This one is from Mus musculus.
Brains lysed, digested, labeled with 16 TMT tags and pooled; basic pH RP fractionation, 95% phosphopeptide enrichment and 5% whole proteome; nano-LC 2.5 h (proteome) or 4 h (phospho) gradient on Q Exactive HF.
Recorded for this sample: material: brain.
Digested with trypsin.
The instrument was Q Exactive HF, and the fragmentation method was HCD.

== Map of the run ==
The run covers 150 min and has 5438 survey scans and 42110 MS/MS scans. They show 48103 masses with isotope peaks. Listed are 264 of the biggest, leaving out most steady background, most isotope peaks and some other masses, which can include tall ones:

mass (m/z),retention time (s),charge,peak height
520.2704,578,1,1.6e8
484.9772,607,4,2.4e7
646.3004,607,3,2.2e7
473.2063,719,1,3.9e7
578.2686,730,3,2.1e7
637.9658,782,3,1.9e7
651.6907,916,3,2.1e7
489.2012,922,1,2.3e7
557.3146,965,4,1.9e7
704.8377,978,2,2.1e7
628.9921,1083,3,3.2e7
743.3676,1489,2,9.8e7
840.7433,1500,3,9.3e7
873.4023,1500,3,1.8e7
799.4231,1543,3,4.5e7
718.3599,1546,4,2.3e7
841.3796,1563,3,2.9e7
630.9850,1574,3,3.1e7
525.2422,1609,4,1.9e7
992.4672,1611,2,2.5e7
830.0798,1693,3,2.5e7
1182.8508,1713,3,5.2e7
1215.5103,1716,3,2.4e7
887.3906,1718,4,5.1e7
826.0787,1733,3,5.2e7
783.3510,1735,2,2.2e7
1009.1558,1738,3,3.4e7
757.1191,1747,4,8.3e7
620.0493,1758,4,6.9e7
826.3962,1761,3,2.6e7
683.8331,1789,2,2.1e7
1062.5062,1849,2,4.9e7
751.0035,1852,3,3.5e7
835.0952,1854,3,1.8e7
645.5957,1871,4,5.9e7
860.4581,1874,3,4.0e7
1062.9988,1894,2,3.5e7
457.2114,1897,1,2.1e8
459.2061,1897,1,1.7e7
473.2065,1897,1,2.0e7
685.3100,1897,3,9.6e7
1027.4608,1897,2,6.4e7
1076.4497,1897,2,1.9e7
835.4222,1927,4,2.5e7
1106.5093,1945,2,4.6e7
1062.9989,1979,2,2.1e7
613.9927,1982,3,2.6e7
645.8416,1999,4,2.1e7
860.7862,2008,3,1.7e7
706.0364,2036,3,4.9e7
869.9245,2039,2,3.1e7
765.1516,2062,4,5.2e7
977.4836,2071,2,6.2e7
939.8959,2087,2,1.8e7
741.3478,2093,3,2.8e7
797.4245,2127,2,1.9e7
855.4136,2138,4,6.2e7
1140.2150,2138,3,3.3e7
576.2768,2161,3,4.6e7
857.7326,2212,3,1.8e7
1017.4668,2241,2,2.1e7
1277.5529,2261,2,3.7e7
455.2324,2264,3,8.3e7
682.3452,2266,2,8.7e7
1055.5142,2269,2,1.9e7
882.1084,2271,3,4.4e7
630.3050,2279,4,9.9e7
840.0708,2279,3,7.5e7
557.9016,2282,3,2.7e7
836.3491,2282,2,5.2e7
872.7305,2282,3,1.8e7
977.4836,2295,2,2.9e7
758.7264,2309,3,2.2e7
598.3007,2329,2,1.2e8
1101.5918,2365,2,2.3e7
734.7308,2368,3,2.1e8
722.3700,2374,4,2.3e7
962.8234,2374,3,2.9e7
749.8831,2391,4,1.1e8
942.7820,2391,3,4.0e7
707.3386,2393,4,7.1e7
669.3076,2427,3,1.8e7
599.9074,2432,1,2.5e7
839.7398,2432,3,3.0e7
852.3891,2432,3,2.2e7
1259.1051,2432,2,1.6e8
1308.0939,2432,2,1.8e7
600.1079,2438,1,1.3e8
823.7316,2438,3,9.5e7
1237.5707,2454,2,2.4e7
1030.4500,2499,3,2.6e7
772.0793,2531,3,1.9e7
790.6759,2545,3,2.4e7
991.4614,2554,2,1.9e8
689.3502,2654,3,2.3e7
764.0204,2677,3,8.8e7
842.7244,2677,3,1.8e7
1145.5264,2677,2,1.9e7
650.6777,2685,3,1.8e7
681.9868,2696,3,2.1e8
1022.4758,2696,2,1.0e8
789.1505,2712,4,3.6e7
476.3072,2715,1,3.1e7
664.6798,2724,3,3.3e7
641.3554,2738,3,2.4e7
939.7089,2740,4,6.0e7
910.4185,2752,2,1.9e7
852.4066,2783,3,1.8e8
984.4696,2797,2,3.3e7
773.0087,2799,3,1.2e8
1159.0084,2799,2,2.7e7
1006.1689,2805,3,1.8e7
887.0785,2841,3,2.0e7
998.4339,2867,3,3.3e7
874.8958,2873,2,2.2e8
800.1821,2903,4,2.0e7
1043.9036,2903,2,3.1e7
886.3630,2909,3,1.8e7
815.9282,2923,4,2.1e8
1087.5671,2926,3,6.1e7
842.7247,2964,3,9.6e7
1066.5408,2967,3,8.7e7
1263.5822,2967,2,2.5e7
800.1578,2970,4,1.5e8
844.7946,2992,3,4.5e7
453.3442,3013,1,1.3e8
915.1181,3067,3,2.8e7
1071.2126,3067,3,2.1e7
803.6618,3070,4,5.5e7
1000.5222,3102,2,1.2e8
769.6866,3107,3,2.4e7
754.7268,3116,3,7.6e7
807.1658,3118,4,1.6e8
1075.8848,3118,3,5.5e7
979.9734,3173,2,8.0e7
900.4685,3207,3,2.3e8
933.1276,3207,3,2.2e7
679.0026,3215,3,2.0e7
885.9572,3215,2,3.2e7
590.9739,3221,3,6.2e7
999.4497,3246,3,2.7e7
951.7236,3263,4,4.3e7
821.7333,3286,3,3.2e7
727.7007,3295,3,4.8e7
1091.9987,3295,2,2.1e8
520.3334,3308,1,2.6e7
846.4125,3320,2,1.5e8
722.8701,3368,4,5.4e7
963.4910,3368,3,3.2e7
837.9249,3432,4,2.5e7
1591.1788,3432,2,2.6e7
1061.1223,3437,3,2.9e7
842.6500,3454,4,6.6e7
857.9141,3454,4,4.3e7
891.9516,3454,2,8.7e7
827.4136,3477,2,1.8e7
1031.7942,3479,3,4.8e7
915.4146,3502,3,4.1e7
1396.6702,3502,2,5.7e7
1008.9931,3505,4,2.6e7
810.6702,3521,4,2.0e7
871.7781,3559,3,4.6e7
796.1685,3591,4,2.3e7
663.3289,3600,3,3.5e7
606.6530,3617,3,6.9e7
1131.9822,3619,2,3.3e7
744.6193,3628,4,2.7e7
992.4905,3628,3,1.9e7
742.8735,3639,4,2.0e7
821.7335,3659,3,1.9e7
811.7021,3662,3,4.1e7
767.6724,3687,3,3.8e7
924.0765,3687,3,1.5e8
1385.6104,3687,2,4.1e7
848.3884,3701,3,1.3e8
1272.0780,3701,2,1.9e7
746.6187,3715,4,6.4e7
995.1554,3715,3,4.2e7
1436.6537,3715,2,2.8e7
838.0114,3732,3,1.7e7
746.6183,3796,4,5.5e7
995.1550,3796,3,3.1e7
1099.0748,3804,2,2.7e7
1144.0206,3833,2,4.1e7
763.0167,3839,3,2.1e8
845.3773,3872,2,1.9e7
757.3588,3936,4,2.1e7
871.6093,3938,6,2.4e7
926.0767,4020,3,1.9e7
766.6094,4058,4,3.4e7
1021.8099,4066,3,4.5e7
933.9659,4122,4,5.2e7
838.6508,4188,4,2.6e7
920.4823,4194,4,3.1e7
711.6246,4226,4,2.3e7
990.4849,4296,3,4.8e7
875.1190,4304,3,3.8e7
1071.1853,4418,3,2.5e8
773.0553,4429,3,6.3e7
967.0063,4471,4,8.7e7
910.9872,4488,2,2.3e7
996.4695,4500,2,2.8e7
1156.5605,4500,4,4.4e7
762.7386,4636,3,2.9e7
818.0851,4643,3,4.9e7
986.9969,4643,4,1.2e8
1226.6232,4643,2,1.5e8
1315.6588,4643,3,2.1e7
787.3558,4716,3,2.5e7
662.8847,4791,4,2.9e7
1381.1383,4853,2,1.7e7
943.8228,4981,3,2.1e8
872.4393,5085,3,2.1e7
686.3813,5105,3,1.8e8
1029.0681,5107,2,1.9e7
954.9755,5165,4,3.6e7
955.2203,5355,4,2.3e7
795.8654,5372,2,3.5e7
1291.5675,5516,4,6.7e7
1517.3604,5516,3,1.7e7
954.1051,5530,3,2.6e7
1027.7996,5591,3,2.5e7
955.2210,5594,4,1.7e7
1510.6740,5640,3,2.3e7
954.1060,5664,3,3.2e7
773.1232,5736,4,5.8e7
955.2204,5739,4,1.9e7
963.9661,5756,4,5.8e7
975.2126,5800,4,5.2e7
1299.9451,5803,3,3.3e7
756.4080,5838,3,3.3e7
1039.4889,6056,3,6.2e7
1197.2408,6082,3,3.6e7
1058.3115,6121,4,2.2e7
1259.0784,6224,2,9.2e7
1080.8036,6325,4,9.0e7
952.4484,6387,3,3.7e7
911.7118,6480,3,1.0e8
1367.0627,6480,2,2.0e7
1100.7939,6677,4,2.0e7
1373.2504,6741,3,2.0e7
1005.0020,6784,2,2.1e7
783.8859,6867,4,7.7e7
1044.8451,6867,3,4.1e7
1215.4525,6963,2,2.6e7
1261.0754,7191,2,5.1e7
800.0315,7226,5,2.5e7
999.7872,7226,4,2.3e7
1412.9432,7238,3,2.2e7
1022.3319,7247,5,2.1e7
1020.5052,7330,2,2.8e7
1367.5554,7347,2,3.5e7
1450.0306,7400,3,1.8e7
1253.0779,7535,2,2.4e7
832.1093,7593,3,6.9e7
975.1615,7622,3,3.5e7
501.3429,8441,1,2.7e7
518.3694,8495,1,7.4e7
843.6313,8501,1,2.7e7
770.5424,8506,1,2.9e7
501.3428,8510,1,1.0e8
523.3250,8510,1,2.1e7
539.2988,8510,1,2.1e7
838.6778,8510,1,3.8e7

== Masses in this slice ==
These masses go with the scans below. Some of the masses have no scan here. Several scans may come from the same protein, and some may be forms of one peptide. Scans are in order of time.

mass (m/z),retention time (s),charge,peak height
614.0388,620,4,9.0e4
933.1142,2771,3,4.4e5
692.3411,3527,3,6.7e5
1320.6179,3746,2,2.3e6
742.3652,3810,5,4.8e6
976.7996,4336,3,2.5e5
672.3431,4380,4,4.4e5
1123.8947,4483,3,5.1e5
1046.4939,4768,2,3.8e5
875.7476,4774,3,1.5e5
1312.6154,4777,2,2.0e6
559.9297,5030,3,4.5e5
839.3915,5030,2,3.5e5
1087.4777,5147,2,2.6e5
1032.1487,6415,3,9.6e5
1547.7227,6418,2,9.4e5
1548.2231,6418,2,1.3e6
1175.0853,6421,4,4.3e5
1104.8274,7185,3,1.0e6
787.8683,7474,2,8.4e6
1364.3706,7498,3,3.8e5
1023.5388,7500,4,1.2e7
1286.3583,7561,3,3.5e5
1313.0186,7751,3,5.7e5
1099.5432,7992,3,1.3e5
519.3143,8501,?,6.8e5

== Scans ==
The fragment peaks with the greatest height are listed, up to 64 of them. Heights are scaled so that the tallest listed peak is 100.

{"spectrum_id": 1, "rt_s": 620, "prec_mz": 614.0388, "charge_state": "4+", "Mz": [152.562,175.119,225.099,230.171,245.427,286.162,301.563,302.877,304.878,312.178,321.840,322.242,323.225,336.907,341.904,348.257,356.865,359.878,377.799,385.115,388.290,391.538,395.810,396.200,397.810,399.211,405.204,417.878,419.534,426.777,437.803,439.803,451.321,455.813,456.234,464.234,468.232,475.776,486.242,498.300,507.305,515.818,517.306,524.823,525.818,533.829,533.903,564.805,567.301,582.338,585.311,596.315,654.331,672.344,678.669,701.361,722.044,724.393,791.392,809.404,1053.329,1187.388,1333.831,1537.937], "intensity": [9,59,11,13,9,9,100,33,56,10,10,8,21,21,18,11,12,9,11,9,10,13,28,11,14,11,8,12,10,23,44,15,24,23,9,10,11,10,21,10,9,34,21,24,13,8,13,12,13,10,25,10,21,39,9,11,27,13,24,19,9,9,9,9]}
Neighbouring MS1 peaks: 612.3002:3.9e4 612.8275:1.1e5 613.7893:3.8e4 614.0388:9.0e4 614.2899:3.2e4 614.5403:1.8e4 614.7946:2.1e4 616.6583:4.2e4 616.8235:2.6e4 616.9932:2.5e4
Peaks accounted for: 175.12 is y1 | 312.18 is y2 | 396.20 is y7-18^2 | 399.21 is y3 | 405.20 is y7^2 | 426.78 is b2^2 | 468.23 is y4-18 | 486.24 is y4 | 567.30 is y5-18 | 582.34 is b5-98^2 | 585.31 is y5 | 654.33 is y6-18 | 672.34 is y6 | 791.39 is y7-18 | 809.40 is y7
Putative peptide: (+304.21)-K(+304.21)DS(+79.97)QNSS(+79.97)QHSVSSHR at M+1
Estimated probability: 0.60
Not ruled out: (+304.21)-K(+304.21)DS(+79.97)QNS(+79.97)SQHSVSSHR at M+1 (0.30); (+304.21)-K(+304.21)DSQNS(+79.97)S(+79.97)QHSVSSHR at M+1 (0.05)
These differ only in where the modification sits.

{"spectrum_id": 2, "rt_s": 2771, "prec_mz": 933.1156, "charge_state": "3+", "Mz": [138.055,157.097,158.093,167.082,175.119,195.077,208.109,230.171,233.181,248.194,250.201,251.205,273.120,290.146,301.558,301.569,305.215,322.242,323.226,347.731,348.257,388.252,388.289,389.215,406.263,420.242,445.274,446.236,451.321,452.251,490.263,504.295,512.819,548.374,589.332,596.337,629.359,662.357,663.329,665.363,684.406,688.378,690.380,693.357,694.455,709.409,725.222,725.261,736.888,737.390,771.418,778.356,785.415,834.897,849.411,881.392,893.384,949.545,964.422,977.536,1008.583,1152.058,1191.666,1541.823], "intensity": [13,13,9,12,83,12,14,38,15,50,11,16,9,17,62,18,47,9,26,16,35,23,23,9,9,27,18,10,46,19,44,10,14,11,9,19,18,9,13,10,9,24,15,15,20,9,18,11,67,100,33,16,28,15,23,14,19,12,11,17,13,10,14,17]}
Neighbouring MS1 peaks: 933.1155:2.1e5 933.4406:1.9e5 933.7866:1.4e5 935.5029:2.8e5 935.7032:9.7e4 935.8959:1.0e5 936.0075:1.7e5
Peaks accounted for: 158.09 is y1-17 | 175.12 is y1 | 305.22 is whole tag | 347.73 is y3^2 | 445.27 is b2-64 | 452.25 is b1 | 504.30 is y6^2 | 596.34 is y8^2 | 629.36 is b4-64 | 665.36 is a4 | 688.38 is y10^2 | 693.36 is b4 | 694.46 is y3 | 771.42 is y12-98^2 | 849.41 is b6-98 | 1191.67 is y8 | 1541.82 is y12-98
Putative peptide: (+304.21)-M(+15.99)GPSSS(+79.97)PIPS(+79.97)PSPSPTDSK(+304.21)R at M+1
Estimated probability: 0.45
Not ruled out: (+304.21)-M(+15.99)GPSS(+79.97)SPIPS(+79.97)PSPSPTDSK(+304.21)R at M+1 (0.20); (+304.21)-M(+15.99)GPSSS(+79.97)PIPSPS(+79.97)PSPTDSK(+304.21)R at M+1 (0.05); another sequence or form (0.30)
These differ only in where the modification sits.

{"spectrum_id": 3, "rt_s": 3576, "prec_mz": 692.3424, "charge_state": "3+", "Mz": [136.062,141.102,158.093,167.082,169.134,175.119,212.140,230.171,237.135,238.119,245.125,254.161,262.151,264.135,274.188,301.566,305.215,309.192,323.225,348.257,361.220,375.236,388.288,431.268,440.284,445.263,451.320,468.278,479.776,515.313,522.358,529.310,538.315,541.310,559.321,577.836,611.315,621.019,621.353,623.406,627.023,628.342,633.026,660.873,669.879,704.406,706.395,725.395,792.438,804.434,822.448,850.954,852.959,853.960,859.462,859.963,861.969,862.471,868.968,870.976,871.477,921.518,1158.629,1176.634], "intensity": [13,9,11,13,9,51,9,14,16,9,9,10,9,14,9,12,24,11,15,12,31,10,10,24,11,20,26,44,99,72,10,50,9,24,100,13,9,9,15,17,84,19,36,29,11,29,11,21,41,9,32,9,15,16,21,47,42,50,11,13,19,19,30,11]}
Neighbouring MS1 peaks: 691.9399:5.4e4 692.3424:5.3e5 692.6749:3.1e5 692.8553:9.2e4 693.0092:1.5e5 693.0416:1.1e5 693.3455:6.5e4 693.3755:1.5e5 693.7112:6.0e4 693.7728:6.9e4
Peaks accounted for: 158.09 is y1-17 | 175.12 is y1 | 245.13 is y2-17 | 262.15 is y2 | 305.22 is whole tag | 361.22 is b3^2 | 375.24 is y3 | 440.28 is a1 | 445.26 is b5^2 | 468.28 is b1 | 479.78 is b6-98^2 | 529.31 is b7-98^2 | 541.31 is y5-18 | 559.32 is y5 | 577.84 is b8-98^2 | 628.34 is y6-98 | 704.41 is b3-17 | 725.40 is y7-98 | 822.45 is y8-98 | 921.52 is y9-98
Putative peptide: (+304.21)-YPRPAS(+79.97)VPPS(+79.97)PSLSR
Estimated probability: 0.90
Not ruled out: (+304.21)-YPRPAS(+79.97)VPPSPS(+79.97)LSR (0.05)
These differ only in where the modification sits.

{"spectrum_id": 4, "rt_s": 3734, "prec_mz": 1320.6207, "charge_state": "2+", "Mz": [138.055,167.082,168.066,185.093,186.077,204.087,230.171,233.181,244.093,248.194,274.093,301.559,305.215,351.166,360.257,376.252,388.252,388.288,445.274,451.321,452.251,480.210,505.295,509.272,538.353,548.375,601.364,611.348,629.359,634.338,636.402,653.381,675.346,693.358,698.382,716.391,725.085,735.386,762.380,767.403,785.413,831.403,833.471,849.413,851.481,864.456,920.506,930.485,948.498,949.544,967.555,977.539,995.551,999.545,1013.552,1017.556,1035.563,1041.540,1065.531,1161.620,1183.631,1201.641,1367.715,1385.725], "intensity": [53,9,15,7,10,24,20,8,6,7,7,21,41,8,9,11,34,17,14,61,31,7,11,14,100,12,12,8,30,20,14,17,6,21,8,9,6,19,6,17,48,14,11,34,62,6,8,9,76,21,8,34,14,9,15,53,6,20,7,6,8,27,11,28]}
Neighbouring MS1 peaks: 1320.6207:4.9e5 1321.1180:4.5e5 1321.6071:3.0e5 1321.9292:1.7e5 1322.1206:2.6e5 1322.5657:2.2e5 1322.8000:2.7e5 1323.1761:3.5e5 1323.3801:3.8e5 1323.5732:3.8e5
Peaks accounted for: 305.22 is whole tag | 445.27 is b2-64 | 451.32 is y1 | 452.25 is b1 | 509.27 is b2 | 538.35 is y2 | 629.36 is b4-64 | 653.38 is y3 | 675.35 is b4-18 | 693.36 is b4 | 716.39 is b5-64 | 762.38 is b5-18 | 833.47 is y5-18 | 849.41 is b6-98 | 851.48 is y5 | 920.51 is y6-98 | 1017.56 is y7-98 | 1201.64 is y9-98 | 1385.73 is y11-98
Putative peptide: (+304.21)-M(+15.99)GPSSS(+79.97)PIPSPSPS(+79.97)PTDSK(+304.21)
Estimated probability: 0.60
Not ruled out: (+304.21)-M(+15.99)GPSS(+79.97)SPIPSPSPS(+79.97)PTDSK(+304.21) (0.20); (+304.21)-M(+15.99)GPSSS(+79.97)PIPSPS(+79.97)PSPTDSK(+304.21) (0.05); another sequence or form (0.15)
These differ only in where the modification sits.

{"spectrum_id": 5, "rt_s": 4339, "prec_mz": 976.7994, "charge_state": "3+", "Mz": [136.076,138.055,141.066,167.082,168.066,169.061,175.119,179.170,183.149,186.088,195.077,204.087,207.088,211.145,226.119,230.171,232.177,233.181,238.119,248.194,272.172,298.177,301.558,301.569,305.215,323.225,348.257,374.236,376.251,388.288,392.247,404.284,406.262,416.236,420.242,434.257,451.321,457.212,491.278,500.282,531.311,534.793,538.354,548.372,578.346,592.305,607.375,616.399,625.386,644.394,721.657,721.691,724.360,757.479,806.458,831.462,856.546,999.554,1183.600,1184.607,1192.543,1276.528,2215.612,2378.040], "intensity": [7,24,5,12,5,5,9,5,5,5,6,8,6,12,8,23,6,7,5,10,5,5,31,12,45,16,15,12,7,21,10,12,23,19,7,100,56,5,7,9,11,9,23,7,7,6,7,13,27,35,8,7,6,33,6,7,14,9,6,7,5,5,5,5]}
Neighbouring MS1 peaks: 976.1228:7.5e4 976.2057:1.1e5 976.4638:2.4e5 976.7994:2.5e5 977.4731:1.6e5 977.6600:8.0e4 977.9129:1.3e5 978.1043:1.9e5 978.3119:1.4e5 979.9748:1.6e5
Peaks accounted for: 136.08 is immonium Y | 183.15 is int PI-28 | 186.09 is int GQ | 211.15 is int PI | 305.22 is whole tag | 406.26 is a1 | 416.24 is y5-98^2 | 434.26 is b1 | 451.32 is y1 | 500.28 is y7-98^2 | 531.31 is b2 | 538.35 is y2 | 607.38 is y3-18 | 616.40 is a3 | 625.39 is y3 | 644.39 is b3 | 757.48 is b4 | 831.46 is y5-98 | 856.55 is b5 | 999.55 is y7-98
Putative peptide: (+304.21)-EPIIVNGQETYDS(+79.97)PAS(+79.97)HSSK(+304.21) at M+1
Estimated probability: 0.75
Not ruled out: (+304.21)-EPIIVNGQETY(+79.97)DSPAS(+79.97)HSSK(+304.21) at M+1 (0.10); (+304.21)-EPIIVNGQET(+79.97)YDSPAS(+79.97)HSSK(+304.21) at M+1 (0.05)
These differ only in where the modification sits.

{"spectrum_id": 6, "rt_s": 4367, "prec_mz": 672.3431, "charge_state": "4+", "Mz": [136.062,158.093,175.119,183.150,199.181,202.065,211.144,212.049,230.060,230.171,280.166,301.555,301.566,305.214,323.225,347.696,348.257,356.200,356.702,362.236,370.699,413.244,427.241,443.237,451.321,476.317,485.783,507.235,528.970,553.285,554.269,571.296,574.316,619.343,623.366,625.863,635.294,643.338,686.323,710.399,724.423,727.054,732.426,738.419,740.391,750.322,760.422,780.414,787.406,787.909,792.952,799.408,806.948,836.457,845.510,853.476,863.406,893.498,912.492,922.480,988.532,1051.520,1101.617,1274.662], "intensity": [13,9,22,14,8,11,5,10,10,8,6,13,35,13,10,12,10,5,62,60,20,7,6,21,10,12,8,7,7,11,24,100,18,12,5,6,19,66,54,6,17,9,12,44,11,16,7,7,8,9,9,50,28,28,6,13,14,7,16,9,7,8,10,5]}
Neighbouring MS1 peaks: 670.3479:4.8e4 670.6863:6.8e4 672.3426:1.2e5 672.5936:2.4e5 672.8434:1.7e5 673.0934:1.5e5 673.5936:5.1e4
Peaks accounted for: 158.09 is y1-17 | 175.12 is y1 | 305.21 is whole tag | 362.24 is b1 | 443.24 is y4-64 | 507.24 is y4 | 571.30 is y5-64 | 574.32 is b3 | 625.86 is b9-98^2 | 635.29 is y5 | 643.34 is b4-98 | 686.32 is y6-64 | 738.42 is b11-98^2 | 740.39 is b5-98 | 750.32 is y6 | 787.41 is b11^2 | 787.91 is b11^2 13C | 799.41 is y7-64 | 806.95 is b12-98^2 | 853.48 is b6-98 | 863.41 is y7 | 912.49 is y8-64 | 1274.66 is y11-64
Putative peptide: (+304.21)-GPDS(+79.97)PLLQRPQHLIDQGQM(+15.99)R
Estimated probability: 0.99
Not ruled out: none close

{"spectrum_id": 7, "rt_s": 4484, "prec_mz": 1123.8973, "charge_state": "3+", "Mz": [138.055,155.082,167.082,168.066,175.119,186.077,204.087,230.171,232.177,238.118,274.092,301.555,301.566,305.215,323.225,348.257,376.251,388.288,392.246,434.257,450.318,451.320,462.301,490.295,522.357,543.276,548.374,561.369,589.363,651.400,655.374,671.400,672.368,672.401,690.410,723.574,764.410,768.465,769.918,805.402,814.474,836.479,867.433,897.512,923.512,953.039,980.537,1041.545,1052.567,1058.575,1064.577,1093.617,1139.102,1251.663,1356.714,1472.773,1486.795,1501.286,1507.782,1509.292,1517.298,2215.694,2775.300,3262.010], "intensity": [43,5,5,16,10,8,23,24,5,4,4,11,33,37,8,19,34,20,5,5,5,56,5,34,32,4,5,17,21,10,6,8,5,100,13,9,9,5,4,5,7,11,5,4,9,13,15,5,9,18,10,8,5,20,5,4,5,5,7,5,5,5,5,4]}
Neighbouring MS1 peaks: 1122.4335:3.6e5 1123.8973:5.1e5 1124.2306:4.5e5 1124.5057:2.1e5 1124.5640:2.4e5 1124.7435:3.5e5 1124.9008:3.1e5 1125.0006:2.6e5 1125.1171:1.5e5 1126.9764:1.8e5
Peaks accounted for: 305.22 is whole tag | 348.26 is a1 | 376.25 is b1 | 451.32 is y1 | 462.30 is a2 | 490.30 is b2 | 522.36 is y2 | 543.28 is int PTTTAA | 561.37 is a3 | 589.36 is b3 | 651.40 is y3 | 672.40 is b4-98 | 769.92 is y13^2 | 836.48 is y5 | 867.43 is b5 | 897.51 is b6-98 | 923.51 is y6 | 953.04 is y16^2 | 980.54 is y7 | 1052.57 is y18-17^2 | 1093.62 is y8 | 1139.10 is y20-98^2 | 1251.66 is y22-98^2
Putative peptide: (+304.21)-ANVT(+79.97)PQS(+79.97)SSELRPTTTAALGSGQEAK(+304.21)
Estimated probability: 0.30
Not ruled out: (+304.21)-ANVT(+79.97)PQSS(+79.97)SELRPTTTAALGSGQEAK(+304.21) (0.30); (+304.21)-ANVT(+79.97)PQSSS(+79.97)ELRPTTTAALGSGQEAK(+304.21) (0.25); another sequence or form (0.15)
These differ only in where the modification sits.

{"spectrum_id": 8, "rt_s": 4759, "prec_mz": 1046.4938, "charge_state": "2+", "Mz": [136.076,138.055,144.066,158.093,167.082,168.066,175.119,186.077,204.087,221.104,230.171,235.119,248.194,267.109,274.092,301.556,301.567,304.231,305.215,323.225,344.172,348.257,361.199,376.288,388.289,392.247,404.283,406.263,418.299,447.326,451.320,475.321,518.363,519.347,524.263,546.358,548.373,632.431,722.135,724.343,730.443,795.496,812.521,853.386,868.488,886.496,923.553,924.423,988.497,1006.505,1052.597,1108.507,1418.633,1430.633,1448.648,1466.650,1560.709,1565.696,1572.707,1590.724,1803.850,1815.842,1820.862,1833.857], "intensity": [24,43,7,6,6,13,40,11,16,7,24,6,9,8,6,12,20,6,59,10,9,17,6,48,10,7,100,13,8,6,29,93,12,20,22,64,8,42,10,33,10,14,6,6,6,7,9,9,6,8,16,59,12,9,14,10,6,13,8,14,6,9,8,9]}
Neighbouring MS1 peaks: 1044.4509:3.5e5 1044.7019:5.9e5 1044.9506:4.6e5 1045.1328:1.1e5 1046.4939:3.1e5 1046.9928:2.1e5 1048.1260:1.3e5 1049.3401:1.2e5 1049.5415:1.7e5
Peaks accounted for: 136.08 is immonium Y | 158.09 is y1-17 | 175.12 is y1 | 305.22 is whole tag | 344.17 is y2-17 | 361.20 is y2 | 376.29 is a1 | 404.28 is b1 | 447.33 is a2 | 475.32 is b2 | 518.36 is a3 | 524.26 is y3 | 546.36 is b3 | 724.34 is y5 | 730.44 is b5 | 853.39 is y6 | 886.50 is b7-98 | 924.42 is y7 | 1108.51 is y9 | 1448.65 is y13-98 | 1590.72 is y15-98
Putative peptide: (+304.21)-VAAPSSS(+79.97)PSAEAEYWR
Estimated probability: 0.80
Not ruled out: (+304.21)-VAAPSS(+79.97)SPSAEAEYWR (0.20)
These differ only in where the modification sits.

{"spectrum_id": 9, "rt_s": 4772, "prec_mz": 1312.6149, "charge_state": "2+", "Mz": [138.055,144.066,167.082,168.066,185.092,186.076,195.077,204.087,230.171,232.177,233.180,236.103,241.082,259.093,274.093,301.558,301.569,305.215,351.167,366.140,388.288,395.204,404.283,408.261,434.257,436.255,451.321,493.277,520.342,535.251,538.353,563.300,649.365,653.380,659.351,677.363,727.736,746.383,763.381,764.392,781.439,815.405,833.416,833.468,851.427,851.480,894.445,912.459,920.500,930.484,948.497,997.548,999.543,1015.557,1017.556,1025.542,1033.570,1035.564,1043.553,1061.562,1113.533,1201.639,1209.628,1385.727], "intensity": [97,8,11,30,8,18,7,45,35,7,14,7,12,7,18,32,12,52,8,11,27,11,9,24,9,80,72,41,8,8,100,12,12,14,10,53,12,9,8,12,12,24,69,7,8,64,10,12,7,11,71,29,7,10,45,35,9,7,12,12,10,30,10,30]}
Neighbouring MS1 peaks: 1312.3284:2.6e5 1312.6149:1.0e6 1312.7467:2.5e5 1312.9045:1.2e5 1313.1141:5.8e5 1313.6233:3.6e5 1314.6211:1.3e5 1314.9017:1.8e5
Peaks accounted for: 167.08 is int PS-18 | 185.09 is int PS | 305.22 is whole tag | 408.26 is a1 | 436.26 is b1 | 451.32 is y1 | 493.28 is b2 | 520.34 is y2-18 | 538.35 is y2 | 649.37 is a4 | 653.38 is y3 | 659.35 is b4-18 | 677.36 is b4 | 746.38 is b5-18 | 764.39 is b5 | 833.42 is b6-98 | 833.47 is y5-18 | 851.48 is y5 | 920.50 is y6-98 | 1017.56 is y7-98 | 1043.55 is b8-98 | 1201.64 is y9-98 | 1385.73 is y11-98
Putative peptide: (+304.21)-MGPSSS(+79.97)PIPSPSPS(+79.97)PTDSK(+304.21)
Estimated probability: 0.50
Not ruled out: (+304.21)-MGPSSSPIPS(+79.97)PSPS(+79.97)PTDSK(+304.21) (0.30); (+304.21)-MGPSSS(+79.97)PIPSPS(+79.97)PSPTDSK(+304.21) (0.05)
These differ only in where the modification sits.

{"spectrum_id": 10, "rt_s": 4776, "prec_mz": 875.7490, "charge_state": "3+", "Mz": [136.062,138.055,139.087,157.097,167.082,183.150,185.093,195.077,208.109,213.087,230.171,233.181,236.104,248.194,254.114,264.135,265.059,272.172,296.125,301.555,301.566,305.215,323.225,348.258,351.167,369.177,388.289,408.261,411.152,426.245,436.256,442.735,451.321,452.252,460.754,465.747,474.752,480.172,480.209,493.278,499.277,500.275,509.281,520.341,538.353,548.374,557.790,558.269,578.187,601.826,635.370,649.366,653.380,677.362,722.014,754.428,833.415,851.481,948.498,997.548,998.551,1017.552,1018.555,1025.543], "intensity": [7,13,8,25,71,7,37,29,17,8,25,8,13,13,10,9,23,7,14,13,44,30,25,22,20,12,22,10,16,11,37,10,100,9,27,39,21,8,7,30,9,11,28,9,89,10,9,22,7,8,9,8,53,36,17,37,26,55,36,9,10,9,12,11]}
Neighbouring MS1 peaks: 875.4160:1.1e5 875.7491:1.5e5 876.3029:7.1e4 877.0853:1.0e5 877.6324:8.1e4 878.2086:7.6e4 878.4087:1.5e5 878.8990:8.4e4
Peaks accounted for: 157.10 is int PS-28 | 167.08 is int PS-18 | 185.09 is int PS | 265.06 is int S(+79.97)P | 305.22 is whole tag | 369.18 is int PSPS | 408.26 is a1 | 426.25 is y5^2 | 436.26 is b1 | 451.32 is y1 | 460.75 is y6-98^2 | 493.28 is b2 | 509.28 is y7-98^2 | 520.34 is y2-18 | 538.35 is y2 | 558.27 is y7^2 | 578.19 is int PS(+79.97)PTD | 635.37 is y3-18 | 649.37 is a4 | 653.38 is y3 | 677.36 is b4 | 754.43 is y4 | 833.42 is b6-98 | 851.48 is y5 | 1017.55 is y7-98 | 1018.56 is y7-98 13C
Putative peptide: (+304.21)-MGPSSS(+79.97)PIPSPSPS(+79.97)PTDSK(+304.21) at M+1
Estimated probability: 0.70
Not ruled out: (+304.21)-MGPSS(+79.97)SPIPSPSPS(+79.97)PTDSK(+304.21) at M+1 (0.10); (+304.21)-MGPSSSPIPS(+79.97)PSPS(+79.97)PTDSK(+304.21) at M+1 (0.10); (+304.21)-MGPSSSPIPSPS(+79.97)PS(+79.97)PTDSK(+304.21) at M+1 (0.05)
These differ only in where the modification sits.

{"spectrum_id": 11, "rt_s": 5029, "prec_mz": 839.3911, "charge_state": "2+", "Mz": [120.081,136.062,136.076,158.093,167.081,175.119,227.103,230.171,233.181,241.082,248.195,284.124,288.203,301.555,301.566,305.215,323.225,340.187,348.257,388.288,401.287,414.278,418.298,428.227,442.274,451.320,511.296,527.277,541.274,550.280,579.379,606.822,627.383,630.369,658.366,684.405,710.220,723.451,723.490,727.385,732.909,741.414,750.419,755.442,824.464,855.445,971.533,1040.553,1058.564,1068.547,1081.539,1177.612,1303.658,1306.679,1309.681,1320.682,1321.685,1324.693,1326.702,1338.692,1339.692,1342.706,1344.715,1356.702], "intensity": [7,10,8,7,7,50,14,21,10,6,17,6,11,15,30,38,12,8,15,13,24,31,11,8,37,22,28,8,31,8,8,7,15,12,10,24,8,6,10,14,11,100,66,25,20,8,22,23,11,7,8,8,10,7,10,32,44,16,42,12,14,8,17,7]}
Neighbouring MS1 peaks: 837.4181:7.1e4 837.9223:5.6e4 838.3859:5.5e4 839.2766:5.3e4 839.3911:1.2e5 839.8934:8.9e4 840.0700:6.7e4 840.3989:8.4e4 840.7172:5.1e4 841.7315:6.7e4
Peaks accounted for: 120.08 is immonium F | 158.09 is y1-17 | 175.12 is y1 | 284.12 is int GPE | 288.20 is y2 | 305.22 is whole tag | 340.19 is int PEL | 401.29 is y3 | 414.28 is a1 | 442.27 is b1 | 511.30 is b2-98 | 627.38 is y5 | 658.37 is b3-98 | 684.41 is y6 | 755.44 is y7 | 824.46 is y8-98 | 971.53 is y9-98
Putative peptide: (+304.21)-HS(+79.97)FS(+79.97)AGPELLR
Estimated probability: 0.99
Not ruled out: none close

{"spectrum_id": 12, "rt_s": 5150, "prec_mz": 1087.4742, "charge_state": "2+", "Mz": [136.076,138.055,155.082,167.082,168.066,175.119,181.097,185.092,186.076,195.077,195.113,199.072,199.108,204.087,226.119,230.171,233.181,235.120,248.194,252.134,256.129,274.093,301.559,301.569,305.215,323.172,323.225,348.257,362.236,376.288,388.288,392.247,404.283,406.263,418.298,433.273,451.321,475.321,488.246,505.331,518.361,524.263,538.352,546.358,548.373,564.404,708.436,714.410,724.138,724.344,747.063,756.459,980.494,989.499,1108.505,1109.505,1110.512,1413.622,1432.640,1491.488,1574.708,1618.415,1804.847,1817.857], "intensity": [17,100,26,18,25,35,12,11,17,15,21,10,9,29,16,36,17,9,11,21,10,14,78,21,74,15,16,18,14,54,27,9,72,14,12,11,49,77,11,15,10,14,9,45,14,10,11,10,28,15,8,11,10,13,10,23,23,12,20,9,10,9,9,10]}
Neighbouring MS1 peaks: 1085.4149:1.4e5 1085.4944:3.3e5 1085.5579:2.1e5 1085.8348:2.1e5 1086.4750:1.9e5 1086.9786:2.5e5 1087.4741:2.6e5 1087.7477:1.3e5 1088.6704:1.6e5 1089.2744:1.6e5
Peaks accounted for: 136.08 is immonium Y | 175.12 is y1 | 256.13 is int PSA | 305.22 is whole tag | 376.29 is a1 | 404.28 is b1 | 475.32 is b2 | 518.36 is a3 | 524.26 is y3 | 546.36 is b3 | 724.34 is y5 | 1108.51 is y9 | 1109.51 is y9 13C | 1110.51 is y9 13C2
Putative peptide: (+304.21)-VAAPS(+79.97)SS(+79.97)PSAEAEYWR at M+2
Estimated probability: 0.35
Not ruled out: (+304.21)-VAAPSS(+79.97)S(+79.97)PSAEAEYWR at M+2 (0.25); (+304.21)-VAAPS(+79.97)S(+79.97)SPSAEAEYWR at M+2 (0.10); another sequence or form (0.30)
These differ only in where the modification sits.

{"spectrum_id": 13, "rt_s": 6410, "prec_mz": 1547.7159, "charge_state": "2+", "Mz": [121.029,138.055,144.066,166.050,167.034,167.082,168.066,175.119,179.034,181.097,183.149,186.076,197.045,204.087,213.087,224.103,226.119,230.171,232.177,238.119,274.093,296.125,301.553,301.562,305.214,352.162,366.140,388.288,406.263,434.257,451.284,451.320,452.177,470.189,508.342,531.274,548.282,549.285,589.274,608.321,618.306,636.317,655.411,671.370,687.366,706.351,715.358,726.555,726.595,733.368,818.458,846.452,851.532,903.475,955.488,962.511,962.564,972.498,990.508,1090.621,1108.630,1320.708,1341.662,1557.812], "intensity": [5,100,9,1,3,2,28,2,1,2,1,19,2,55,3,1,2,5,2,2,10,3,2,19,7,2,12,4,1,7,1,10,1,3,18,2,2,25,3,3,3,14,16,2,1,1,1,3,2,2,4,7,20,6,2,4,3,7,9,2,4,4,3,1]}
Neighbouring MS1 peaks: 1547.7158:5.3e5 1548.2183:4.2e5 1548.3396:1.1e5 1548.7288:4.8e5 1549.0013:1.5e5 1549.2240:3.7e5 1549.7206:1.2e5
Peaks accounted for: 305.21 is whole tag | 406.26 is a1 | 434.26 is b1 | 451.32 is y1 | 470.19 is int PDEQ | 508.34 is y2 | 531.27 is b2-18 | 549.29 is b2 | 608.32 is a3 | 618.31 is b3-18 | 636.32 is b3 | 655.41 is y3 | 715.36 is b4-18 | 733.37 is b4 | 818.46 is a5 | 846.45 is b5 | 851.53 is y5 | 903.48 is b6 | 962.51 is a7 | 962.56 is y6-17 | 972.50 is b7-18 | 990.51 is b7 | 1090.62 is y7-18 | 1108.63 is y7 | 1320.71 is y9 | 1341.66 is b11-98 | 1557.81 is y12-98
Putative peptide: (+304.21)-EDSPLGSPGS(+79.97)QPGT(+79.97)PDEQPVFGK(+304.21)
Estimated probability: 0.85
Not ruled out: (+304.21)-EDSPLGS(+79.97)PGSQPGT(+79.97)PDEQPVFGK(+304.21) (0.15)
These differ only in where the modification sits.

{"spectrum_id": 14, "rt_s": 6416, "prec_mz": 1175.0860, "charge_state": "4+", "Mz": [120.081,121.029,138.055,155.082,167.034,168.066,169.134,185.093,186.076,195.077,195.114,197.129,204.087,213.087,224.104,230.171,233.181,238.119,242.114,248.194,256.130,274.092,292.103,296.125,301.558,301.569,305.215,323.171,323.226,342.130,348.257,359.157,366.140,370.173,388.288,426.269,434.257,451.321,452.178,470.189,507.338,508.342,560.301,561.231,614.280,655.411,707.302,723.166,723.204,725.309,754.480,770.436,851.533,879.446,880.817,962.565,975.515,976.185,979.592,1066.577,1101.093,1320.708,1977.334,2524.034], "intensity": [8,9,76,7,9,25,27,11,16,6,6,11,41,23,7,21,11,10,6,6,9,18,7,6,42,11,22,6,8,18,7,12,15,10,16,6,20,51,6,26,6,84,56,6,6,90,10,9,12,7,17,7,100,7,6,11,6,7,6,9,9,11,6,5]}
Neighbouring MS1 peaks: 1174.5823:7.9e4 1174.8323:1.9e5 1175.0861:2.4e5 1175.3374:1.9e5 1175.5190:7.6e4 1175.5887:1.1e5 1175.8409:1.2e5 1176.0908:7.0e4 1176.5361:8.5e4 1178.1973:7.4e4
Peaks accounted for: 120.08 is immonium F | 155.08 is int PG | 169.13 is int PV-28 | 185.09 is int SP | 197.13 is int PV | 213.09 is int PD | 224.10 is int PGS-18 | 238.12 is int PGT-18 | 242.11 is int PGS | 256.13 is int PGT | 305.22 is whole tag | 342.13 is int PDE | 370.17 is int PGSQ | 426.27 is y5^2 | 434.26 is b1 | 451.32 is y1 | 470.19 is int PDEQ | 508.34 is y2 | 560.30 is b3-98 | 655.41 is y3 | 754.48 is y4 | 770.44 is b5-98 | 851.53 is y5 | 962.57 is y6-17 | 979.59 is y6 | 1066.58 is b14-98^2 | 1320.71 is y9
Putative peptide: (+304.21)-EGS(+79.97)PLK(+304.21)EESLAREDSPLGS(+79.97)PGSQPGTPDEQPVFGK(+304.21) at M+2
Estimated probability: 0.35
Not ruled out: (+304.21)-EGS(+79.97)PLK(+304.21)EESLAREDS(+79.97)PLGSPGSQPGTPDEQPVFGK(+304.21) at M+2 (0.30); (+304.21)-EGS(+79.97)PLK(+304.21)EESLAREDSPLGSPGSQPGT(+79.97)PDEQPVFGK(+304.21) at M+2 (0.15); (+304.21)-EGS(+79.97)PLK(+304.21)EESLAREDSPLGSPGS(+79.97)QPGTPDEQPVFGK(+304.21) at M+2 (0.05); another sequence or form (0.15)
These differ only in where the modification sits.

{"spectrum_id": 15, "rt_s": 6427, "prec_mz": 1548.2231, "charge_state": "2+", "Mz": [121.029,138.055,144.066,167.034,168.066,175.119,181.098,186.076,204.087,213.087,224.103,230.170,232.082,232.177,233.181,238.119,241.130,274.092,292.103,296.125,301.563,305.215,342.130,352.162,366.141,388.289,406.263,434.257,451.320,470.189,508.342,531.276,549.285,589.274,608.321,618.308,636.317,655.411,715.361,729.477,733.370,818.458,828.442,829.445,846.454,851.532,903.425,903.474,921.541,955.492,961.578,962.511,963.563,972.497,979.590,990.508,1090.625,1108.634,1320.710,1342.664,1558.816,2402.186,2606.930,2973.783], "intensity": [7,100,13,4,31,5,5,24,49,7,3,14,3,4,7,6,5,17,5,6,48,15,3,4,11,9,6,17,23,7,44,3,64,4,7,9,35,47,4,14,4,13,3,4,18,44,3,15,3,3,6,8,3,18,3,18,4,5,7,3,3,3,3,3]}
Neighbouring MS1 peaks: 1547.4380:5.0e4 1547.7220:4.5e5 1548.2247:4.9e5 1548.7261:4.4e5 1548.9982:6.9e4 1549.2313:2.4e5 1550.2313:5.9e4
Peaks accounted for: 213.09 is int PD | 305.22 is whole tag | 342.13 is int PDE | 406.26 is a1 | 434.26 is b1 | 451.32 is y1 | 470.19 is int PDEQ | 508.34 is y2 | 531.28 is b2-18 | 549.29 is b2 | 608.32 is a3 | 618.31 is b3-18 | 636.32 is b3 | 655.41 is y3 | 715.36 is b4-18 | 733.37 is b4 | 818.46 is a5 | 828.44 is b5-18 | 829.45 is b5-18 13C | 846.45 is b5 | 851.53 is y5 | 903.47 is b6 | 962.51 is a7 | 972.50 is b7-18 | 979.59 is y6 | 990.51 is b7 | 1090.63 is y7-18 | 1108.63 is y7 | 1320.71 is y9
Putative peptide: (+304.21)-EDSPLGSPGS(+79.97)QPGT(+79.97)PDEQPVFGK(+304.21) at M+1
Estimated probability: 0.85
Not ruled out: (+304.21)-EDSPLGS(+79.97)PGSQPGT(+79.97)PDEQPVFGK(+304.21) at M+1 (0.10)
These differ only in where the modification sits.

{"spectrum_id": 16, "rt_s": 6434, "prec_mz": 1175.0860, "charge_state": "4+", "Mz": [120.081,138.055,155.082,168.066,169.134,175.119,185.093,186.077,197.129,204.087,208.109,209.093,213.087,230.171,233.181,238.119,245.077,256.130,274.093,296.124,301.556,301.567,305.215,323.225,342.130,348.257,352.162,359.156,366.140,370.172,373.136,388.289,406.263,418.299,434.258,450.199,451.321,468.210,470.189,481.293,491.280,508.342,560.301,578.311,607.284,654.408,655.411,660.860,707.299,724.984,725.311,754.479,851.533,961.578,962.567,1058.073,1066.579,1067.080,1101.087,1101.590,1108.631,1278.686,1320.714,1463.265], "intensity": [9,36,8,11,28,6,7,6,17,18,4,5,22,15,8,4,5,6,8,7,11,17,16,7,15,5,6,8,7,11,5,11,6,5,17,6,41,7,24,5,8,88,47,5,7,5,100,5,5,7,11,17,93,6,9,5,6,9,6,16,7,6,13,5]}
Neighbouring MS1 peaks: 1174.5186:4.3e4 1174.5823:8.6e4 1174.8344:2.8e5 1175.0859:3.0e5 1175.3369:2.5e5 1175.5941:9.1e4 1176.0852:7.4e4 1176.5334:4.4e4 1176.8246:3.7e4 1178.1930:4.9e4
Peaks accounted for: 120.08 is immonium F | 155.08 is int PG | 169.13 is int PV-28 | 185.09 is int SP | 197.13 is int PV | 213.09 is int PD | 238.12 is int PGT-18 | 245.08 is int ED | 256.13 is int PGT | 305.22 is whole tag | 342.13 is int PDE | 370.17 is int PGSQ | 373.14 is int DEQ | 406.26 is a1 | 434.26 is b1 | 451.32 is y1 | 468.21 is int PGTPD | 470.19 is int PDEQ | 491.28 is b2 | 508.34 is y2 | 560.30 is b3-98 | 655.41 is y3 | 660.86 is y9^2 | 754.48 is y4 | 851.53 is y5 | 962.57 is y6-17 | 1066.58 is b14-98^2 | 1067.08 is b14-98^2 13C | 1108.63 is y7 | 1320.71 is y9
Putative peptide: (+304.21)-EGS(+79.97)PLK(+304.21)EESLAREDSPLGS(+79.97)PGSQPGTPDEQPVFGK(+304.21) at M+2
Estimated probability: 0.15
Not ruled out: (+304.21)-EGS(+79.97)PLK(+304.21)EESLAREDS(+79.97)PLGSPGSQPGTPDEQPVFGK(+304.21) at M+2 (0.15); (+304.21)-EGSPLK(+304.21)EES(+79.97)LAREDSPLGS(+79.97)PGSQPGTPDEQPVFGK(+304.21) at M+2 (0.15); (+304.21)-EGSPLK(+304.21)EES(+79.97)LAREDS(+79.97)PLGSPGSQPGTPDEQPVFGK(+304.21) at M+2 (0.15); another sequence or form (0.40)
These differ only in where the modification sits.

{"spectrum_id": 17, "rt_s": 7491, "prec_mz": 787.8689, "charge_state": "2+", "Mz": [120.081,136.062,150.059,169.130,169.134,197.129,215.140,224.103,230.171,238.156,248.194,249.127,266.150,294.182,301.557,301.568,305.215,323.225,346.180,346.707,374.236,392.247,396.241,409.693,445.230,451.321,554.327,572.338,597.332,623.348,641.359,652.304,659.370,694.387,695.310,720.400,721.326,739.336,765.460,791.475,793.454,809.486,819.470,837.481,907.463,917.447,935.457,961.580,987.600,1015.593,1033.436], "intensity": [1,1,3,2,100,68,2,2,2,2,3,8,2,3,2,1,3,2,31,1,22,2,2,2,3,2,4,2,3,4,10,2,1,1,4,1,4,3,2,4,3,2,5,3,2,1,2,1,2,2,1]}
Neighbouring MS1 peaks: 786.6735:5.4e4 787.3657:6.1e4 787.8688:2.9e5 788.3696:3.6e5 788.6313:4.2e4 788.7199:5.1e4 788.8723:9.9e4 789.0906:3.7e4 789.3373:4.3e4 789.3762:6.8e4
Peaks accounted for: 150.06 is y1 | 249.13 is y2 | 305.22 is whole tag | 346.18 is y3 | 572.34 is b3-98 | 652.30 is b3-18 | 739.34 is b4-98 | 935.46 is b6-98 | 1033.44 is b6
Putative peptide: (+304.21)-S(+79.97)PTS(+79.97)PVPVPVM
Estimated probability: 0.80
Not ruled out: (+304.21)-SPT(+79.97)S(+79.97)PVPVPVM (0.20)
These differ only in where the modification sits.

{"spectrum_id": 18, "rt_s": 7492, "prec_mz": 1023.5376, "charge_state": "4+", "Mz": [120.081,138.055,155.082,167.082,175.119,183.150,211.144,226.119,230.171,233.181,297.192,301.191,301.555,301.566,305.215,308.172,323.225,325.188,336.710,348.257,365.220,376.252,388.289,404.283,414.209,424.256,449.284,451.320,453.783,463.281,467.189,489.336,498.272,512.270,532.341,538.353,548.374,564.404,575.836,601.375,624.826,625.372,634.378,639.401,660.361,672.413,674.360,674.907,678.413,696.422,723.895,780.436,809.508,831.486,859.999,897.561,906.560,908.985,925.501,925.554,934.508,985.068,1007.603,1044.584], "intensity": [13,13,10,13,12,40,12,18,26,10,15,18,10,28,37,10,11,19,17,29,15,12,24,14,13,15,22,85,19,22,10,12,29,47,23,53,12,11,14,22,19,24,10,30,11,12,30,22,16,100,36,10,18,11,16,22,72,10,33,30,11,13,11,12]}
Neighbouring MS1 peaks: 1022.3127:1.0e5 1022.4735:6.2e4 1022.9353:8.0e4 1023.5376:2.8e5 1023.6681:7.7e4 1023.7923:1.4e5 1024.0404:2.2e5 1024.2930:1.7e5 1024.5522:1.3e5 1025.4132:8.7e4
Peaks accounted for: 155.08 is int GP | 183.15 is int LP-28 | 211.14 is int LP | 226.12 is int AGP | 301.19 is b3-98^2 | 305.22 is whole tag | 308.17 is int GLH | 325.19 is int AGPV | 336.71 is b4-98^2 | 365.22 is b5-98^2 | 414.21 is b5^2 | 424.26 is int PGAVV | 451.32 is y1 | 453.78 is y6^2 | 463.28 is b7-98^2 | 512.27 is b7^2 | 538.35 is y2 | 575.84 is b10-98^2 | 601.38 is b3-98 | 624.83 is b10^2 | 625.37 is b11-98^2 | 639.40 is y3 | 672.41 is b4-98 | 674.36 is b11^2 | 674.91 is b12-98^2 | 678.41 is y4-18 | 696.42 is y4 | 723.90 is b12^2 | 780.44 is b13^2 | 809.51 is y5 | 831.49 is b15-98^2 | 860.00 is b16-98^2 | 906.56 is y6 | 908.99 is b16^2 | 925.55 is b7-98 | 985.07 is b18-98^2 | 1007.60 is y7
Putative peptide: (+304.21)-RAS(+79.97)AGPVPGAVVIAEGLHPSLPS(+79.97)PTGNSTPLGTSK(+304.21)
Estimated probability: 0.55
Not ruled out: (+304.21)-RAS(+79.97)AGPVPGAVVIAEGLHPS(+79.97)LPSPTGNSTPLGTSK(+304.21) (0.15); (+304.21)-RAS(+79.97)AGPVPGAVVIAEGLHPSLPSPTGNS(+79.97)TPLGTSK(+304.21) (0.15); (+304.21)-RAS(+79.97)AGPVPGAVVIAEGLHPSLPSPT(+79.97)GNSTPLGTSK(+304.21) (0.10)
These differ only in where the modification sits.

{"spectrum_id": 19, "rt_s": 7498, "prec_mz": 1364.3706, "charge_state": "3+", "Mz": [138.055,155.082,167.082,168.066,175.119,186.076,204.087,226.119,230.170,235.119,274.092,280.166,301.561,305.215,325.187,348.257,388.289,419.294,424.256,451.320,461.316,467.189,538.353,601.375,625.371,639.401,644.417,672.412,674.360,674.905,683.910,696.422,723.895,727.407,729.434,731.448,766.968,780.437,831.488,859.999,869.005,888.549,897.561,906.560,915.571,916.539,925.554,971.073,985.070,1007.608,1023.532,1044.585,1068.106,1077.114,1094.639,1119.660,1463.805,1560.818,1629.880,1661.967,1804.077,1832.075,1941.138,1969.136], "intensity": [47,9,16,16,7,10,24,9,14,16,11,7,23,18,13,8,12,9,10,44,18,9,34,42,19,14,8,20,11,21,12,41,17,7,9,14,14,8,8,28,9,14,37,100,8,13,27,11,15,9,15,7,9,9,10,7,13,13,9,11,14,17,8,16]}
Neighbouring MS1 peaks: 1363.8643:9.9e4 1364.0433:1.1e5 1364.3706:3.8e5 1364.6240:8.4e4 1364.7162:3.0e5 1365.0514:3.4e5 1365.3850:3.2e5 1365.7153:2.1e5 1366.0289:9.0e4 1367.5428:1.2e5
Peaks accounted for: 155.08 is int GP | 226.12 is int AGP | 235.12 is int HP | 305.22 is whole tag | 325.19 is int AGPV | 424.26 is int PGAVV | 451.32 is y1 | 461.32 is b1 | 538.35 is y2 | 601.38 is b3-98 | 625.37 is b11-98^2 | 639.40 is y3 | 672.41 is b4-98 | 674.36 is b11^2 | 674.91 is b12-98^2 | 696.42 is y4 | 723.90 is b12^2 | 729.43 is b5-98 | 731.45 is b13-98^2 | 766.97 is b14-98^2 | 780.44 is b13^2 | 831.49 is b15-98^2 | 860.00 is b16-98^2 | 888.55 is y6-18 | 906.56 is y6 | 916.54 is b17-98^2 | 925.55 is b7-98 | 985.07 is b18-98^2 | 1007.61 is y7 | 1023.53 is b7 | 1077.11 is b20-98^2 | 1094.64 is y8 | 1463.81 is y12 | 1629.88 is y14-98 | 1661.97 is b15-98 | 1832.08 is b17-98 | 1969.14 is b18-98
Putative peptide: (+304.21)-RAS(+79.97)AGPVPGAVVIAEGLHPSLPS(+79.97)PTGNSTPLGTSK(+304.21)
Estimated probability: 0.90
Not ruled out: none close

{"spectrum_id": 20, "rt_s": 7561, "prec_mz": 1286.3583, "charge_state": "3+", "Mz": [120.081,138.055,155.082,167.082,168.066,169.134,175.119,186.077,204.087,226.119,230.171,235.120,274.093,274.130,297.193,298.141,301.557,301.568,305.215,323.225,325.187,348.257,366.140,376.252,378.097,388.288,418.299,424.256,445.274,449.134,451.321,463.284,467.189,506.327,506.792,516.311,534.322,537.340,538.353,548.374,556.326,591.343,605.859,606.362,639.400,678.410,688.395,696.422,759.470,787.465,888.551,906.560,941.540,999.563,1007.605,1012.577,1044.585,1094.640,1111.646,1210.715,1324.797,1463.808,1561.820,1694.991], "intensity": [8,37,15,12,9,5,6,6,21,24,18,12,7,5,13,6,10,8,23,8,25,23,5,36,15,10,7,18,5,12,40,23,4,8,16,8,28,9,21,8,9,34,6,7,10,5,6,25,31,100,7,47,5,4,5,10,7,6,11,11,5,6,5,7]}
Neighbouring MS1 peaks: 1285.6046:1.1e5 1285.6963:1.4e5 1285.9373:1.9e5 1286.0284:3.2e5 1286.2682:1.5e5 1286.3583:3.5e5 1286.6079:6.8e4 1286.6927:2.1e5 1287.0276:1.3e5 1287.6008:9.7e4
Peaks accounted for: 155.08 is int GP | 226.12 is int AGP | 235.12 is int HP | 305.22 is whole tag | 325.19 is int AGPV | 348.26 is a1 | 376.25 is b1 | 424.26 is int PGAVV | 445.27 is b2-18 | 451.32 is y1 | 463.28 is b2 | 506.33 is a3 | 516.31 is b3-18 | 534.32 is b3 | 537.34 is int PGAVVI | 538.35 is y2 | 591.34 is b4 | 639.40 is y3 | 678.41 is y4-18 | 688.40 is b5 | 696.42 is y4 | 759.47 is a6 | 787.47 is b6 | 888.55 is y6-18 | 906.56 is y6 | 941.54 is b8 | 1007.61 is y7 | 1012.58 is b9 | 1094.64 is y8 | 1111.65 is b10 | 1210.72 is b11 | 1463.81 is y12
Putative peptide: (+304.21)-ASAGPVPGAVVIAEGLHPSLPS(+79.97)PTGNSTPLGTSK(+304.21) at M+2
Estimated probability: 0.75
Not ruled out: (+304.21)-ASAGPVPGAVVIAEGLHPS(+79.97)LPSPTGNSTPLGTSK(+304.21) at M+2 (0.20)
These differ only in where the modification sits.

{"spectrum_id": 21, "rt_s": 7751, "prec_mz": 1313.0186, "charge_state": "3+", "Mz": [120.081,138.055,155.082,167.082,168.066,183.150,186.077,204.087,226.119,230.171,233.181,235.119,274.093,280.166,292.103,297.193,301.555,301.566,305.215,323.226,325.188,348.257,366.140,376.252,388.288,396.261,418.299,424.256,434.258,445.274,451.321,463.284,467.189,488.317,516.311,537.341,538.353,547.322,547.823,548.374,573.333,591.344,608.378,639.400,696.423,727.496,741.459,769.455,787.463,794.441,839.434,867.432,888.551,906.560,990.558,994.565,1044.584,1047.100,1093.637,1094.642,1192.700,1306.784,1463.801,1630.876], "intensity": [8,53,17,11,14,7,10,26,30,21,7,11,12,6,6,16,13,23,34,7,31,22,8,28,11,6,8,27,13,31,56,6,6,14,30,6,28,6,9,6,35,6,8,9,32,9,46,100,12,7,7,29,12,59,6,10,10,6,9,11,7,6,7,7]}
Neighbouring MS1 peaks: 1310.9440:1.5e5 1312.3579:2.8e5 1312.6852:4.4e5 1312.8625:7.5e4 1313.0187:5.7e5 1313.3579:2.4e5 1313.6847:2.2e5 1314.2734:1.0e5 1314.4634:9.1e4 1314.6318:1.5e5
Peaks accounted for: 155.08 is int GP | 226.12 is int AGP | 235.12 is int HP | 305.22 is whole tag | 325.19 is int AGPV | 348.26 is a1 | 376.25 is b1 | 424.26 is int PGAVV | 445.27 is b2-98 | 451.32 is y1 | 516.31 is b3-98 | 537.34 is int PGAVVI | 538.35 is y2 | 547.82 is y8^2 | 573.33 is b4-98 | 639.40 is y3 | 696.42 is y4 | 769.46 is b6-98 | 839.43 is a6 | 867.43 is b6 | 888.55 is y6-18 | 906.56 is y6 | 994.57 is b9-98 | 1093.64 is b10-98 | 1094.64 is y8 | 1192.70 is b11-98 | 1463.80 is y12
Putative peptide: (+304.21)-AS(+79.97)AGPVPGAVVIAEGLHPSLPS(+79.97)PTGNSTPLGTSK(+304.21) at M+2
Estimated probability: 0.60
Not ruled out: (+304.21)-AS(+79.97)AGPVPGAVVIAEGLHPS(+79.97)LPSPTGNSTPLGTSK(+304.21) at M+2 (0.25)
These differ only in where the modification sits.

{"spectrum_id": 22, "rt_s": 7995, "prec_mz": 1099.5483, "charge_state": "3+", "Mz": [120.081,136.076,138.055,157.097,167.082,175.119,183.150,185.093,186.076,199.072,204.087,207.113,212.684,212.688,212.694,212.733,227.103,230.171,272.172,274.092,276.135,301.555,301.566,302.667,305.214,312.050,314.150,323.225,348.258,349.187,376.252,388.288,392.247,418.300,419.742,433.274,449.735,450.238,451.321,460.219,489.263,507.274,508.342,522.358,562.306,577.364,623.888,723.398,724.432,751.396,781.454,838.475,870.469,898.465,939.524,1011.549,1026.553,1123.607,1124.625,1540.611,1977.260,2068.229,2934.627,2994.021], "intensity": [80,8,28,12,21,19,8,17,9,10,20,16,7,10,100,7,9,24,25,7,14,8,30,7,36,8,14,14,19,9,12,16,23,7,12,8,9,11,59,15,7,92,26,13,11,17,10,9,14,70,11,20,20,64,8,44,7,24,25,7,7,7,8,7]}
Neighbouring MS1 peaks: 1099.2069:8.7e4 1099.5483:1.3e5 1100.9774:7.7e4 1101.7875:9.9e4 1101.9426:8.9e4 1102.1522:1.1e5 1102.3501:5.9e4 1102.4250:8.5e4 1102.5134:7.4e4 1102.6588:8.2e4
Peaks accounted for: 120.08 is immonium F | 157.10 is int PS-28 | 167.08 is int PS-18 | 185.09 is int PS | 276.14 is int FQ | 305.21 is whole tag | 392.25 is b1 | 419.74 is y6-98^2 | 451.32 is y1 | 460.22 is y6-17^2 | 489.26 is b2-18 | 507.27 is b2 | 508.34 is y2 | 562.31 is y9-98^2 | 577.36 is y3-98 | 723.40 is a4 | 724.43 is y4-98 | 751.40 is b4 | 781.45 is y5-98 | 838.48 is y6-98 | 870.47 is a5 | 898.47 is b5 | 939.52 is y7-98 | 1011.55 is b6 | 1026.55 is y8-98 | 1123.61 is y9-98 | 1124.63 is b7
Putative peptide: (+304.21)-SDPFFILPSFQSESSTPSTGGFS(+79.97)GK(+304.21) at M+1
Estimated probability: 0.99
Not ruled out: none close

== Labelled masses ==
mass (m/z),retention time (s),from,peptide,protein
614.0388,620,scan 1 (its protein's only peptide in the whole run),(+304.21)-K(+304.21)DS(+79.97)QNSS(+79.97)QHSVSSHR at M+1 (site uncertain),Magi1 (rests on one peptide)
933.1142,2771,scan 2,(+304.21)-M(+15.99)GPSSS(+79.97)PIPS(+79.97)PSPSPTDSK(+304.21)R at M+1 (only a guess),"Prkcg, if the peptide is right"
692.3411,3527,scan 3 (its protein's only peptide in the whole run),(+304.21)-YPRPAS(+79.97)VPPS(+79.97)PSLSR (site uncertain),Gys1 (rests on one peptide)
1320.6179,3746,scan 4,(+304.21)-M(+15.99)GPSSS(+79.97)PIPSPSPS(+79.97)PTDSK(+304.21) (site uncertain),Prkcg
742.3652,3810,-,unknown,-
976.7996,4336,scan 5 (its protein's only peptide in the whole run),(+304.21)-EPIIVNGQETYDS(+79.97)PAS(+79.97)HSSK(+304.21) at M+1 (site uncertain),Magi1 (rests on one peptide)
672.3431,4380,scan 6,(+304.21)-GPDS(+79.97)PLLQRPQHLIDQGQM(+15.99)R,Arfgef3
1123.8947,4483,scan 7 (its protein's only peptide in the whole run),(+304.21)-ANVT(+79.97)PQS(+79.97)SSELRPTTTAALGSGQEAK(+304.21) (site uncertain),Plcb4 (rests on one peptide)
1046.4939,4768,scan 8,(+304.21)-VAAPSSS(+79.97)PSAEAEYWR (site uncertain),Arfgef3
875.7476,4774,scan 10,(+304.21)-MGPSSS(+79.97)PIPSPSPS(+79.97)PTDSK(+304.21) at M+1 (site uncertain),Prkcg
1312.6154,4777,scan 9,(+304.21)-MGPSSS(+79.97)PIPSPSPS(+79.97)PTDSK(+304.21) (site uncertain),Prkcg
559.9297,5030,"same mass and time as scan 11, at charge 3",(+304.21)-HS(+79.97)FS(+79.97)AGPELLR,Arfgef3
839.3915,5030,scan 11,(+304.21)-HS(+79.97)FS(+79.97)AGPELLR,Arfgef3
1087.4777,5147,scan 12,(+304.21)-VAAPS(+79.97)SS(+79.97)PSAEAEYWR at M+2 (only a guess),"Arfgef3, if the peptide is right"
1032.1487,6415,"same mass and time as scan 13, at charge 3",(+304.21)-EDSPLGSPGS(+79.97)QPGT(+79.97)PDEQPVFGK(+304.21) (site uncertain),Ermn
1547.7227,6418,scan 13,(+304.21)-EDSPLGSPGS(+79.97)QPGT(+79.97)PDEQPVFGK(+304.21) (site uncertain),Ermn
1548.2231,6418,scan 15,(+304.21)-EDSPLGSPGS(+79.97)QPGT(+79.97)PDEQPVFGK(+304.21) at M+1 (site uncertain),Ermn
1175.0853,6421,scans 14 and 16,(+304.21)-EGS(+79.97)PLK(+304.21)EESLAREDSPLGS(+79.97)PGSQPGTPDEQPVFGK(+304.21) at M+2 (site uncertain),Ermn
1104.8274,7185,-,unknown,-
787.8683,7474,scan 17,(+304.21)-S(+79.97)PTS(+79.97)PVPVPVM (site uncertain),Prkcg
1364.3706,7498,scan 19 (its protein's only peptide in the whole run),(+304.21)-RAS(+79.97)AGPVPGAVVIAEGLHPSLPS(+79.97)PTGNSTPLGTSK(+304.21),Tbc1d10b (rests on one peptide)
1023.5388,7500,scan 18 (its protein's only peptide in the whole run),(+304.21)-RAS(+79.97)AGPVPGAVVIAEGLHPSLPS(+79.97)PTGNSTPLGTSK(+304.21) (site uncertain),Tbc1d10b (rests on one peptide)
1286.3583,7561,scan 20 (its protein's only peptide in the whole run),(+304.21)-ASAGPVPGAVVIAEGLHPSLPS(+79.97)PTGNSTPLGTSK(+304.21) at M+2 (site uncertain),Tbc1d10b (rests on one peptide)
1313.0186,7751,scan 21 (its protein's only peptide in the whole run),(+304.21)-AS(+79.97)AGPVPGAVVIAEGLHPSLPS(+79.97)PTGNSTPLGTSK(+304.21) at M+2 (site uncertain),Tbc1d10b (rests on one peptide)
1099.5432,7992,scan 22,(+304.21)-SDPFFILPSFQSESSTPSTGGFS(+79.97)GK(+304.21) at M+1,Arfgef3
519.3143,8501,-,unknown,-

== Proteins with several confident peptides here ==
- Scans 1 and 5: 2 peptides of Membrane-associated guanylate kinase, WW and PDZ domain-containing protein 1 (Magi1, Q6RHR9). These scans cover residues 571-590 and 731-745 of its 1471 residues.
- Scans 4, 9, 10 and 17: 2 peptides of Protein kinase C gamma type (Prkcg, P63318). These scans cover residues 317-335 and 687-697 of its 697 residues. Scan 2 may belong here too.
- Scans 6, 8, 11 and 22: 4 peptides of Brefeldin A-inhibited guanine nucleotide-exchange protein 3 (Arfgef3, Q3UGY8). These scans cover residues 1640-1655, 1929-1953 and 2051-2081 of its 2170 residues. Scan 12 may belong here too.
- Scans 13, 14 and 15: 2 peptides of Ermin (Ermn, Q5EBJ4). These scans cover residues 209-243 of its 281 residues. Scan 16 may belong here too.
- Scans 18, 19, 20 and 21: 2 peptides of TBC1 domain family member 10B (Tbc1d10b, Q8BHL3). These scans cover residues 671-705 of its 798 residues.